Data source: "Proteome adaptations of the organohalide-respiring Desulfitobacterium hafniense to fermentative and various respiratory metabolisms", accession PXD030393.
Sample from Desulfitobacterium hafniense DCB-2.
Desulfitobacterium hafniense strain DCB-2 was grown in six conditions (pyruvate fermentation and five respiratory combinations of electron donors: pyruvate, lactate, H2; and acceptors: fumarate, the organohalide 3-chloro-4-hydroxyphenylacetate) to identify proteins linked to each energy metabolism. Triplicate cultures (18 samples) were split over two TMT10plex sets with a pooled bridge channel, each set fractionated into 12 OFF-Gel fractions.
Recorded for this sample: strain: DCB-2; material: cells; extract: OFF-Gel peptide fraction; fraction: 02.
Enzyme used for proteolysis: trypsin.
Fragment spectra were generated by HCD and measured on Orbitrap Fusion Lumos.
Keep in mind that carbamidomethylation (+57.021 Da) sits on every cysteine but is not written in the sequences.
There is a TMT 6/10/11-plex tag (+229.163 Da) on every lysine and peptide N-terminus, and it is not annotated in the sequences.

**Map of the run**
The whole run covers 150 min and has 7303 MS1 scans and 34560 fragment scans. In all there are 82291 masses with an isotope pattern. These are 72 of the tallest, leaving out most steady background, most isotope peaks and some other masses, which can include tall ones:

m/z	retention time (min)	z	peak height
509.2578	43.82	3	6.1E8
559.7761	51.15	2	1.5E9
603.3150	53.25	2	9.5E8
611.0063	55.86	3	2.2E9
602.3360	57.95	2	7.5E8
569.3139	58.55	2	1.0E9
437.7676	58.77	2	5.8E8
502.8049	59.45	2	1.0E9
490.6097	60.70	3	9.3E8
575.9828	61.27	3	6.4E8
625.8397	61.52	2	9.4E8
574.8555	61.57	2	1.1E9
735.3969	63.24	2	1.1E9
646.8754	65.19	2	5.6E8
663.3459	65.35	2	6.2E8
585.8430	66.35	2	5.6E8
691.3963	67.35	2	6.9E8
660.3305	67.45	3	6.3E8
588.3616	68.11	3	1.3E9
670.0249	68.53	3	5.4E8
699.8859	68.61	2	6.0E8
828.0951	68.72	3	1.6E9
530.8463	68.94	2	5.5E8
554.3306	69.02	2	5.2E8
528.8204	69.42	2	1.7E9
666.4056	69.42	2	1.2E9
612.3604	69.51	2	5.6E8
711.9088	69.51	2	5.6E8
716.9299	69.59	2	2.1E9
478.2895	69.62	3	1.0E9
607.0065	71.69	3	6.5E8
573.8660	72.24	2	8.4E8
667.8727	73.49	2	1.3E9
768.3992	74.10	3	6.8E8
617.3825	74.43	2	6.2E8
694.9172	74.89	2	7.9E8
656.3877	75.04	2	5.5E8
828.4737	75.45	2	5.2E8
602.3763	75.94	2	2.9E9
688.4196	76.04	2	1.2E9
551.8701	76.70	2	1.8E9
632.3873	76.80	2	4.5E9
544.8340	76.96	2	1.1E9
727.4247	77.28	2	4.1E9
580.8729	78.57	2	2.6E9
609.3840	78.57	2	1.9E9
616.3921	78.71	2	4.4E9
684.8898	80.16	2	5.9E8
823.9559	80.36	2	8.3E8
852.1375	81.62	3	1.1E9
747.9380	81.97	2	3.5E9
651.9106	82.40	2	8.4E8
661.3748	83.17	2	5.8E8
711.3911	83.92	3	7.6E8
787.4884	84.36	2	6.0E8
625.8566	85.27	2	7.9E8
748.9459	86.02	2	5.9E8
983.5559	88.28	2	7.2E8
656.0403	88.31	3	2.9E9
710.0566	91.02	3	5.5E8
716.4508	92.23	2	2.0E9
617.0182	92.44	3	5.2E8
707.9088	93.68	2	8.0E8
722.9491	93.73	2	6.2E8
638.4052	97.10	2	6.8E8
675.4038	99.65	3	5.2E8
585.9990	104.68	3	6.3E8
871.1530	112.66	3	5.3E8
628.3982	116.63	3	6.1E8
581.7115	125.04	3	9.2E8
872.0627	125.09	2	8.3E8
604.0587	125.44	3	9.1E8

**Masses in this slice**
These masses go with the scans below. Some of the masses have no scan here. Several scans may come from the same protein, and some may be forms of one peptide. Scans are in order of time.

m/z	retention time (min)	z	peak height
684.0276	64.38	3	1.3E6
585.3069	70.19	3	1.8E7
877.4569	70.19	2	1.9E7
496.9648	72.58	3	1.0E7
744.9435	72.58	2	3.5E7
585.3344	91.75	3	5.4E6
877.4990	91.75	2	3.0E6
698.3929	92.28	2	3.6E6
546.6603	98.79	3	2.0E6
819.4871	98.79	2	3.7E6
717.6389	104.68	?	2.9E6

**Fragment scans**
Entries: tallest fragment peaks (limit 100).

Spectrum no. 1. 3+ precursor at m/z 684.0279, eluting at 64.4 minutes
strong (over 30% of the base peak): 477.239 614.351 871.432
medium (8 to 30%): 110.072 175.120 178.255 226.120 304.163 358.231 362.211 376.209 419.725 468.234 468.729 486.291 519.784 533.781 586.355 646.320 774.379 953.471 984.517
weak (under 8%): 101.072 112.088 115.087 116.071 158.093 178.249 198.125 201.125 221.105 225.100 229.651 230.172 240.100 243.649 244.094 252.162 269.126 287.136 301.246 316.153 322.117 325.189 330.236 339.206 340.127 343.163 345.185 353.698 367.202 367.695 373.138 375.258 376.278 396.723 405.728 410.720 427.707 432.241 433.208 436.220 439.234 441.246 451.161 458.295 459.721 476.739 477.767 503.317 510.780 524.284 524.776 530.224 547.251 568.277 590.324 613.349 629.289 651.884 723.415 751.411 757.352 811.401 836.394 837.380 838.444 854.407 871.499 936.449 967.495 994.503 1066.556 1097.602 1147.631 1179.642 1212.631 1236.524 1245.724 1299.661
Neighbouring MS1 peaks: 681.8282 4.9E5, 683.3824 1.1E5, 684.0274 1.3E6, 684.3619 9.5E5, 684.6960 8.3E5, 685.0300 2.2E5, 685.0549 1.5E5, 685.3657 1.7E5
Candidate: QQQHSDILPQVNEER
Match probability: 0.99
Runners-up: -
Protein: 4Fe-4S ferredoxin iron-sulfur binding domain protein (Dhaf_4103, B8FTM0)
Peaks accounted for: 101.072 is immonium Q, 110.072 is immonium H, 112.088 is immonium R-NH3, 158.093 is y(1)-NH3, 175.120 is y(1), 198.125 is int. PQ-CO, 225.100 is int. HS, 226.120 is int. PQ, 230.172 is intact tag, 244.094 is int. NE, 287.136 is y(2)-NH3, 304.163 is y(2), 316.153 is int. SDI, 322.117 is int. HSD-H2O, 325.189 is int. PQV, 330.236 is a(1), 339.206 is int. LPQ, 340.127 is int. HSD, 343.163 is int. VNE, 358.231 is b(1), 367.202 is b(4)-H2O²⁺, 367.695 is b(4)-NH3²⁺, 373.138 is int. NEE, 376.209 is b(4)²⁺, 410.720 is b(5)-H2O²⁺, 419.725 is b(5)²⁺, 427.707 is y(7)-NH3²⁺, 433.208 is y(3), 436.220 is y(7)²⁺, 439.234 is int. PQVN, 458.295 is a(2), 468.234 is b(6)-H2O²⁺, 468.729 is b(6)-NH3²⁺, 477.239 is b(6)²⁺, 486.291 is b(2), 524.776 is b(7)-H2O²⁺, 530.224 is y(4)-NH3, 533.781 is b(7)²⁺, 547.251 is y(4), 568.277 is int. PQVNE, 586.355 is a(3), 590.324 is b(8)²⁺, 614.351 is b(3), 629.289 is y(5)-NH3, 646.320 is y(5), 723.415 is a(4), 751.411 is b(4), 757.352 is y(6)-NH3, 774.379 is y(6), 838.444 is b(5), 854.407 is y(7)-NH3, 871.432 is y(7), 936.449 is b(6)-NH3, 953.471 is b(6), 967.495 is y(8)-NH3, 984.517 is y(8), 1066.556 is b(7), 1097.602 is y(9), 1179.642 is b(8), 1212.631 is y(10), 1299.661 is y(11)

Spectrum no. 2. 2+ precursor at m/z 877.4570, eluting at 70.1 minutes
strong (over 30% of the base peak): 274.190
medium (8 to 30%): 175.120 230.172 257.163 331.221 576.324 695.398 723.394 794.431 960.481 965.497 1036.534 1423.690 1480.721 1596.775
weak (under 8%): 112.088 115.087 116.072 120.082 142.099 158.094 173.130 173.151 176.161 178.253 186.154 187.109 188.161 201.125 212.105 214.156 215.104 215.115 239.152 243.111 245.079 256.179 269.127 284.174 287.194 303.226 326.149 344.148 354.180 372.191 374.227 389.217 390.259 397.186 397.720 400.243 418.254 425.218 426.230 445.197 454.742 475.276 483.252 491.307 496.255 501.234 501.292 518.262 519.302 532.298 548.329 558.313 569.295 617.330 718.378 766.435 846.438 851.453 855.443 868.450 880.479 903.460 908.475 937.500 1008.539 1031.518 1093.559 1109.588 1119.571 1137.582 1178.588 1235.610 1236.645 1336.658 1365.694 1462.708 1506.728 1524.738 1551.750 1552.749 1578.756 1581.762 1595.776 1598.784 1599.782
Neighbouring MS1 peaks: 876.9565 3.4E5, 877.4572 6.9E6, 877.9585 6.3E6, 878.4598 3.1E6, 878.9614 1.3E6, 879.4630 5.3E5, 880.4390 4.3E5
Candidate: TSTGFAGGGATVEDVR
Match probability: 0.99
Runners-up: -
Protein: Deoxyribose-phosphate aldolase (deoC, B8FUK9)
Peaks accounted for: 112.088 is immonium R-NH3, 120.082 is immonium F, 158.094 is y(1)-NH3, 173.130 is int. TV-CO, 175.120 is y(1), 187.109 is int. DV-CO, 201.125 is int. TV, 215.104 is int. DV, 230.172 is intact tag, 243.111 is int. AGGG, 245.079 is int. ED, 256.179 is y(2)-H2O, 257.163 is y(2)-NH3, 274.190 is y(2), 303.226 is a(1), 331.221 is b(1), 344.148 is int. VED, 372.191 is y(3)-NH3, 389.217 is y(3), 390.259 is a(2), 400.243 is b(2)-H2O, 418.254 is b(2), 445.197 is int. TVED, 491.307 is a(3), 501.234 is y(4)-NH3, 501.292 is b(3)-H2O, 518.262 is y(4), 519.302 is b(3), 548.329 is a(4), 558.313 is b(4)-H2O, 576.324 is b(4), 617.330 is y(5), 695.398 is a(5), 718.378 is y(6), 723.394 is b(5), 766.435 is a(6), 794.431 is b(6), 846.438 is y(8), 851.453 is b(7), 868.450 is prec-H2O²⁺, 880.479 is a(8), 903.460 is y(9), 908.475 is b(8), 937.500 is a(9), 960.481 is y(10), 965.497 is b(9), 1008.539 is a(10), 1031.518 is y(11), 1036.534 is b(10), 1109.588 is a(11), 1119.571 is b(11)-H2O, 1137.582 is b(11), 1178.588 is y(12), 1235.610 is y(13), 1236.645 is b(12), 1336.658 is y(14), 1365.694 is b(13), 1423.690 is y(15), 1462.708 is b(14)-H2O, 1480.721 is b(14)

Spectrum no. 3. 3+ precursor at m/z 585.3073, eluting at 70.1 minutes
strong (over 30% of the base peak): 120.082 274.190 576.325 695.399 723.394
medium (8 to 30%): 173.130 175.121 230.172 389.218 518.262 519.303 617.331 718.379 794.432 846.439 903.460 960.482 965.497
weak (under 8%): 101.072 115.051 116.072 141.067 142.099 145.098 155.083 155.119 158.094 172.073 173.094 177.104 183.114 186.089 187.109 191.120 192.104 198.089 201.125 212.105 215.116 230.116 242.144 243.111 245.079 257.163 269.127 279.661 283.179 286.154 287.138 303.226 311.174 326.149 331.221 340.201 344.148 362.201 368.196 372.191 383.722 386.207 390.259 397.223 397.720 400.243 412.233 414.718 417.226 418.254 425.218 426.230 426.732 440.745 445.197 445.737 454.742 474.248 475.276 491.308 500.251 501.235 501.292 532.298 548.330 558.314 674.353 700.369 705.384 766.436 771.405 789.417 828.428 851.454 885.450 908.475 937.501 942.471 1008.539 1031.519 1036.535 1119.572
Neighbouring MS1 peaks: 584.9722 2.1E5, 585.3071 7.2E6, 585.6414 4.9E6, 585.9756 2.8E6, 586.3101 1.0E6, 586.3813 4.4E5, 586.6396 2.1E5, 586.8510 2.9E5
Same neutral mass as scan 2, at another charge and at about the same time. The peaks in common include that scan's y(3), y(4), y(5), y(6), y(8), y(9), y(10) and y(11).
Candidate: TSTGFAGGGATVEDVR
Match probability: 0.99
Runners-up: -
Protein: Deoxyribose-phosphate aldolase (deoC, B8FUK9)
Peaks accounted for: 115.051 is int. GG, 120.082 is immonium F, 145.098 is int. AT-CO, 155.083 is int. AT-H2O, 158.094 is y(1)-NH3, 172.073 is int. GGG, 173.094 is int. AT, 173.130 is int. TV-CO, 175.121 is y(1), 183.114 is int. TV-H2O, 186.089 is int. AGG, 201.125 is int. TV, 212.105 is int. GAT-H2O, 230.116 is int. GAT, 230.172 is intact tag, 243.111 is int. AGGG, 245.079 is int. ED, 257.163 is y(2)-NH3, 274.190 is y(2), 287.138 is int. GGAT, 303.226 is a(1), 331.221 is b(1), 344.148 is int. VED, 372.191 is y(3)-NH3, 386.207 is y(7)-H2O²⁺, 389.218 is y(3), 390.259 is a(2), 400.243 is b(2)-H2O, 414.718 is y(8)-H2O²⁺, 418.254 is b(2), 445.197 is int. TVED, 491.308 is a(3), 500.251 is y(4)-H2O, 501.235 is y(4)-NH3, 501.292 is b(3)-H2O, 518.262 is y(4), 519.303 is b(3), 548.330 is a(4), 558.314 is b(4)-H2O, 576.325 is b(4), 617.331 is y(5), 695.399 is a(5), 700.369 is y(6)-H2O, 705.384 is b(5)-H2O, 718.379 is y(6), 723.394 is b(5), 766.436 is a(6), 771.405 is y(7)-H2O, 789.417 is y(7), 794.432 is b(6), 828.428 is y(8)-H2O, 846.439 is y(8), 851.454 is b(7), 885.450 is y(9)-H2O, 903.460 is y(9), 908.475 is b(8), 937.501 is a(9), 942.471 is y(10)-H2O, 960.482 is y(10), 965.497 is b(9), 1008.539 is a(10), 1031.519 is y(11), 1036.535 is b(10), 1119.572 is b(11)-H2O

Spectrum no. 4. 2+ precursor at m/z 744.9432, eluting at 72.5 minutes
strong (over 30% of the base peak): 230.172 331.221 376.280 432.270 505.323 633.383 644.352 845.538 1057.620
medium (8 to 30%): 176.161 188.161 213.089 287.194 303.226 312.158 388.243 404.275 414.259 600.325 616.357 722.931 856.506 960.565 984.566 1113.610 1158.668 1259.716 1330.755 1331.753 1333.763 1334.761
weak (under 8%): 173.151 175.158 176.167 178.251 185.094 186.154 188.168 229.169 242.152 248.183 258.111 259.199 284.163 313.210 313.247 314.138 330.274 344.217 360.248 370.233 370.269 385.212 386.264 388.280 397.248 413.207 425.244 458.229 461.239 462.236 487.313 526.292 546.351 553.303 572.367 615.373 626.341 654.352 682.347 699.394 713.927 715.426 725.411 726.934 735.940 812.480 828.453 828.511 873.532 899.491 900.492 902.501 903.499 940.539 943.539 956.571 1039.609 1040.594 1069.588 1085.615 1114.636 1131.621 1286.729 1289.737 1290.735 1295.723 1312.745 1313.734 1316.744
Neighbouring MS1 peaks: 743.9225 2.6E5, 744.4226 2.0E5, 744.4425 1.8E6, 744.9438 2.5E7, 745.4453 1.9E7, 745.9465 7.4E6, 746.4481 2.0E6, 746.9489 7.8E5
Candidate: TTPDVIQEK
Match probability: 0.99
Runners-up: -
Protein: 4Fe-4S ferredoxin iron-sulfur binding domain protein (Dhaf_4103, B8FTM0)
Peaks accounted for: 185.094 is int. PD-CO, 213.089 is int. PD, 230.172 is intact tag, 242.152 is int. IQ, 258.111 is int. QE, 303.226 is a(1), 312.158 is int. PDV, 314.138 is int. TPD, 331.221 is b(1), 376.280 is y(1), 404.275 is a(2), 413.207 is int. TPDV, 414.259 is b(2)-H2O, 425.244 is int. PDVI, 432.270 is b(2), 487.313 is y(2)-H2O, 505.323 is y(2), 553.303 is int. PDVIQ, 615.373 is y(3)-H2O, 616.357 is y(3)-NH3, 626.341 is b(4)-H2O, 633.383 is y(3), 644.352 is b(4), 682.347 is int. PDVIQE, 725.411 is b(5)-H2O, 735.940 is prec-H2O²⁺, 828.511 is y(5)-NH3, 845.538 is y(5), 856.506 is b(6), 943.539 is y(6)-NH3, 956.571 is a(7), 960.565 is y(6), 984.566 is b(7), 1039.609 is y(7)-H2O, 1040.594 is y(7)-NH3, 1057.620 is y(7), 1085.615 is a(8), 1113.610 is b(8), 1158.668 is y(8)

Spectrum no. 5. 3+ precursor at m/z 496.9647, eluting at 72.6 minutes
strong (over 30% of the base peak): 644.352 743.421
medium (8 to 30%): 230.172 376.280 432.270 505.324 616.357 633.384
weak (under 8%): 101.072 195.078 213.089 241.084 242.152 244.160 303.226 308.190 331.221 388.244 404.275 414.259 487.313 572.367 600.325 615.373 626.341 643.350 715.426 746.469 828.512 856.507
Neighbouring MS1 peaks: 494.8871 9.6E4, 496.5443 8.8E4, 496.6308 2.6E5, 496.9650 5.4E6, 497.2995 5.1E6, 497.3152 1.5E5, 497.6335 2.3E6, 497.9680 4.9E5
Same neutral mass as scan 4, in a different charge state and at about the same time. The peaks in common include that scan's b(1), b(2), b(4), b(6), y(1), y(2) and y(3).
Candidate: TTPDVIQEK
Match probability: 0.99
Runners-up: -
Protein: 4Fe-4S ferredoxin iron-sulfur binding domain protein (Dhaf_4103, B8FTM0)
Peaks accounted for: 101.072 is immonium Q, 213.089 is int. PD, 230.172 is intact tag, 242.152 is int. IQ, 244.160 is y(2)-H2O²⁺, 303.226 is a(1), 308.190 is y(3)-H2O²⁺, 331.221 is b(1), 376.280 is y(1), 404.275 is a(2), 414.259 is b(2)-H2O, 432.270 is b(2), 487.313 is y(2)-H2O, 505.324 is y(2), 615.373 is y(3)-H2O, 616.357 is y(3)-NH3, 626.341 is b(4)-H2O, 633.384 is y(3), 644.352 is b(4), 715.426 is a(5), 743.421 is b(5), 746.469 is y(4), 828.512 is y(5)-NH3, 856.507 is b(6)

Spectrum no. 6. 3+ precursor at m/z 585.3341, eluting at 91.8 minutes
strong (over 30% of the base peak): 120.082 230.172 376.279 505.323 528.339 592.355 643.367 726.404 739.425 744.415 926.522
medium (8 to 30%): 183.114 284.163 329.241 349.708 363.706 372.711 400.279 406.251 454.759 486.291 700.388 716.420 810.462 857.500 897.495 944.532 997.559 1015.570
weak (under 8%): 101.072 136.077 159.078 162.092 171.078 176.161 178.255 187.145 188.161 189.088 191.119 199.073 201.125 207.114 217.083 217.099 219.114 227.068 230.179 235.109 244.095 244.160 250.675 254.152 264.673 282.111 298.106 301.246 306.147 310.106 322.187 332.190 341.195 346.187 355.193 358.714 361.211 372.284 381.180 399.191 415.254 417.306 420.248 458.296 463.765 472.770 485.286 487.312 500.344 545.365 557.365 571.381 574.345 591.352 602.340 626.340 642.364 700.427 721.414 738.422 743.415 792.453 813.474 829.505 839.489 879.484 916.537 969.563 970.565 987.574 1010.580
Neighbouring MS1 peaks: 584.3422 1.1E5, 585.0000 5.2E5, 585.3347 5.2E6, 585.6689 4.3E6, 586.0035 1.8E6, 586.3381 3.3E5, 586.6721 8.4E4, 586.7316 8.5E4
Candidate: VAQDTLSAFSEK
Match probability: 0.99
Runners-up: -
Protein: SHOCT domain-containing protein (Dhaf_2151, B8FS47)
Peaks accounted for: 101.072 is immonium Q, 120.082 is immonium F, 159.078 is int. SA, 183.114 is int. LS-H2O, 189.088 is int. DT-CO, 191.119 is int. AF-CO, 199.073 is int. DT-H2O, 201.125 is int. LS, 207.114 is int. FS-CO, 217.083 is int. DT, 217.099 is int. FS-H2O, 219.114 is int. AF, 230.172 is intact tag, 235.109 is int. FS, 244.095 is int. QD, 244.160 is y(2)-H2O²⁺, 301.246 is a(1), 306.147 is int. SAF, 329.241 is b(1), 361.211 is y(4)-H2O²⁺, 372.284 is a(2), 376.279 is y(1), 400.279 is b(2), 487.312 is y(2)-H2O, 500.344 is a(3), 505.323 is y(2), 528.339 is b(3), 574.345 is y(3)-H2O, 592.355 is y(3), 626.340 is b(4)-NH3, 643.367 is b(4), 716.420 is a(5), 721.414 is y(4)-H2O, 726.404 is b(5)-H2O, 739.425 is y(4), 744.415 is b(5), 792.453 is y(5)-H2O, 810.462 is y(5), 829.505 is a(6), 839.489 is b(6)-H2O, 857.500 is b(6), 879.484 is y(6)-H2O, 897.495 is y(6), 916.537 is a(7), 926.522 is b(7)-H2O, 944.532 is b(7), 987.574 is a(8), 997.559 is b(8)-H2O, 1010.580 is y(7), 1015.570 is b(8)

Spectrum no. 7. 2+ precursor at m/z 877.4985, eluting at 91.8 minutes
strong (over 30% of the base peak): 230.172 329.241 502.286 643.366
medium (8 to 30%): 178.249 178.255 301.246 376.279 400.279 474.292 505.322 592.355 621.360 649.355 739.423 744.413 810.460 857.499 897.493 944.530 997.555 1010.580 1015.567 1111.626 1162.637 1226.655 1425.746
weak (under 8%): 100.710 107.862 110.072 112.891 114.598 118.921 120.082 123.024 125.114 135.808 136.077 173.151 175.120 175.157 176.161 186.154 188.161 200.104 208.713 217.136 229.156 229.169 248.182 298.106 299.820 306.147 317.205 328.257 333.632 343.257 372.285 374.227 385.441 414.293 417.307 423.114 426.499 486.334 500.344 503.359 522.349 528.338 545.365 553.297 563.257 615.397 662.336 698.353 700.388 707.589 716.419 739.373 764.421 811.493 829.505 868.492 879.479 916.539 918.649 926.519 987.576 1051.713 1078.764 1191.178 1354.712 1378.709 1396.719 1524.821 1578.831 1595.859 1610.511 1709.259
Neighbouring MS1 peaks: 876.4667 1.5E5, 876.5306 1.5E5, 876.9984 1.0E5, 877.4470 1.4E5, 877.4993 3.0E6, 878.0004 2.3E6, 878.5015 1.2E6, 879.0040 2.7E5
The same neutral mass as scan 6, in a different charge state and at about the same time. Shared peaks include scan 6's b(8), y(1), y(2), y(3), y(4), y(5), y(6) and y(7).
Candidate: VAQDTLSAFSEK
Match probability: 0.99
Runners-up: -
Protein: SHOCT domain-containing protein (Dhaf_2151, B8FS47)
Peaks accounted for: 120.082 is immonium F, 200.104 is int. AQ, 230.172 is intact tag, 301.246 is a(1), 306.147 is int. SAF, 329.241 is b(1), 372.285 is a(2), 376.279 is y(1), 400.279 is b(2), 500.344 is a(3), 505.322 is y(2), 528.338 is b(3), 592.355 is y(3), 643.366 is b(4), 716.419 is a(5), 739.423 is y(4), 744.413 is b(5), 810.460 is y(5), 829.505 is a(6), 857.499 is b(6), 868.492 is prec-H2O²⁺, 879.479 is y(6)-H2O, 897.493 is y(6), 916.539 is a(7), 926.519 is b(7)-H2O, 944.530 is b(7), 987.576 is a(8), 997.555 is b(8)-H2O, 1010.580 is y(7), 1015.567 is b(8), 1111.626 is y(8), 1162.637 is b(9), 1226.655 is y(9), 1354.712 is y(10), 1378.709 is b(11), 1425.746 is y(11)

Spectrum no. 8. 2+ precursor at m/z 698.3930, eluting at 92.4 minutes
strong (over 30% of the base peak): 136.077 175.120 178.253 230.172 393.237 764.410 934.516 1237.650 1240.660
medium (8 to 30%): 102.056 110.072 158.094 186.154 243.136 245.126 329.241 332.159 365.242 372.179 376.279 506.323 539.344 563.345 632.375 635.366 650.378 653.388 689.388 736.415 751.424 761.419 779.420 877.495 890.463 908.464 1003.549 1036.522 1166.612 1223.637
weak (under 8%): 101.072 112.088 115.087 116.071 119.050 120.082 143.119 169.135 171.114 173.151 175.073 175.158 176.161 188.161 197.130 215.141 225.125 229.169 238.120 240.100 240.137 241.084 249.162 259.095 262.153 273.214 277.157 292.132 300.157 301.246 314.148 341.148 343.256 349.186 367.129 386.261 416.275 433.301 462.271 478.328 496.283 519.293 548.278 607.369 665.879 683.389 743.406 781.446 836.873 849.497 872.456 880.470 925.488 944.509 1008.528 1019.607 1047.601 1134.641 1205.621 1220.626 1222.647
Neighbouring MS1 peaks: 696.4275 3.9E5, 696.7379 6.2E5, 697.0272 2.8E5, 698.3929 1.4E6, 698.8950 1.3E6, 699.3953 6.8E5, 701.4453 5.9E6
Candidate: YLEELGLSSR
Match probability: 0.99
Runners-up: -
Protein: ABC transporter related (Dhaf_3473, B8FQ30)
Peaks accounted for: 102.056 is immonium E, 112.088 is immonium R-NH3, 136.077 is immonium Y, 143.119 is int. LG-CO, 158.094 is y(1)-NH3, 171.114 is int. LG, 175.073 is int. SS, 175.120 is y(1), 215.141 is int. LE-CO, 225.125 is int. LE-H2O, 230.172 is intact tag, 241.084 is int. EE-H2O, 243.136 is int. LE, 245.126 is y(2)-NH3, 259.095 is int. EE, 262.153 is y(2), 300.157 is int. ELG, 332.159 is y(3)-NH3, 349.186 is y(3), 365.242 is a(1), 372.179 is int. LEE, 393.237 is b(1), 462.271 is y(4), 478.328 is a(2), 506.323 is b(2), 519.293 is y(5), 607.369 is a(3), 632.375 is y(6), 635.366 is b(3), 689.388 is prec-H2O²⁺, 736.415 is a(4), 743.406 is y(7)-H2O, 761.419 is y(7), 764.410 is b(4), 849.497 is a(5), 872.456 is y(8)-H2O, 877.495 is b(5), 890.463 is y(8), 934.516 is b(6), 1003.549 is y(9), 1019.607 is a(7), 1047.601 is b(7), 1134.641 is b(8)

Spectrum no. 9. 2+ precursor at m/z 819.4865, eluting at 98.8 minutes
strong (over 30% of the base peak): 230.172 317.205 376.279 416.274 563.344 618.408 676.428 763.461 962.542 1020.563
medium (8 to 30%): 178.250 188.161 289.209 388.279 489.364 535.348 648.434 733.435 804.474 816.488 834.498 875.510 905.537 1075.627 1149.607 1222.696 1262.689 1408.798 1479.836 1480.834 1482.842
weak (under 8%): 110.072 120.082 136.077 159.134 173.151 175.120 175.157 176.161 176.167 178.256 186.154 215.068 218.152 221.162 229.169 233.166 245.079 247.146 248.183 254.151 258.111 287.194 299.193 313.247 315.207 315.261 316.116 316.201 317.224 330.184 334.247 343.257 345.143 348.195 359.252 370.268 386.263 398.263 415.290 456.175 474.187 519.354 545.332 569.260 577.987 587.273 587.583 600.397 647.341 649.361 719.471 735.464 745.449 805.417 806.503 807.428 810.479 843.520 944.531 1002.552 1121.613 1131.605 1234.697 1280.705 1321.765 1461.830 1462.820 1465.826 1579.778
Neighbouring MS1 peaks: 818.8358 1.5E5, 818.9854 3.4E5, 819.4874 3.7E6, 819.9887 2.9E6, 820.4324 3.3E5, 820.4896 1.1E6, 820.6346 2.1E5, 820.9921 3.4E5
Candidate: SVFLSAADEIK
Match probability: 0.99
Runners-up: -
Protein: SHOCT domain-containing protein (Dhaf_2151, B8FS47)
Peaks accounted for: 120.082 is immonium F, 230.172 is intact tag, 245.079 is int. DE, 247.146 is int. VF, 258.111 is int. AAD, 289.209 is a(1), 316.116 is int. ADE, 317.205 is b(1), 330.184 is int. FLS-H2O, 345.143 is int. SAAD, 348.195 is int. FLS, 359.252 is y(1)-NH3, 376.279 is y(1), 388.279 is a(2), 398.263 is b(2)-H2O, 416.274 is b(2), 489.364 is y(2), 535.348 is a(3), 545.332 is b(3)-H2O, 563.344 is b(3), 600.397 is y(3)-H2O, 618.408 is y(3), 648.434 is a(4), 676.428 is b(4), 733.435 is y(4), 735.464 is a(5), 745.449 is b(5)-H2O, 763.461 is b(5), 804.474 is y(5), 806.503 is a(6), 810.479 is prec-H2O²⁺, 816.488 is b(6)-H2O, 834.498 is b(6), 875.510 is y(6), 905.537 is b(7), 944.531 is y(7)-H2O, 962.542 is y(7), 1002.552 is b(8)-H2O, 1020.563 is b(8), 1075.627 is y(8), 1121.613 is a(9), 1131.605 is b(9)-H2O, 1149.607 is b(9), 1222.696 is y(9), 1234.697 is a(10), 1262.689 is b(10), 1321.765 is y(10)

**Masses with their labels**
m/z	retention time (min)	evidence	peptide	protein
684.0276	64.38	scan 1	QQQHSDILPQVNEER	4Fe-4S ferredoxin iron-sulfur binding domain protein (B8FTM0)
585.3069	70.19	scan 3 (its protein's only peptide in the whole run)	TSTGFAGGGATVEDVR	deoC (rests on one peptide)
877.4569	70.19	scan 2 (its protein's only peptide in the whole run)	TSTGFAGGGATVEDVR	deoC (rests on one peptide)
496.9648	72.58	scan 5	TTPDVIQEK	4Fe-4S ferredoxin iron-sulfur binding domain protein (B8FTM0)
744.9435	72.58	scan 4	TTPDVIQEK	4Fe-4S ferredoxin iron-sulfur binding domain protein (B8FTM0)
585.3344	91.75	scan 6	VAQDTLSAFSEK	SHOCT domain-containing protein (B8FS47)
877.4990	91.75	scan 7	VAQDTLSAFSEK	SHOCT domain-containing protein (B8FS47)
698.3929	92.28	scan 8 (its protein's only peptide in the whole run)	YLEELGLSSR	ABC transporter related (B8FQ30) (rests on one peptide)
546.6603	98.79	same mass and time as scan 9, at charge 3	SVFLSAADEIK	SHOCT domain-containing protein (B8FS47)
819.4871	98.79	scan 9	SVFLSAADEIK	SHOCT domain-containing protein (B8FS47)
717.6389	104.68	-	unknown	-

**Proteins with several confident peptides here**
- Scans 1, 4 and 5: 2 peptides of 4Fe-4S ferredoxin iron-sulfur binding domain protein (Dhaf_4103, B8FTM0). These scans cover residues 180-194 and 244-252 of its 367 residues.
- Scans 6, 7 and 9: 2 peptides of SHOCT domain-containing protein (Dhaf_2151, B8FS47). These scans cover residues 96-107 and 120-130 of its 156 residues.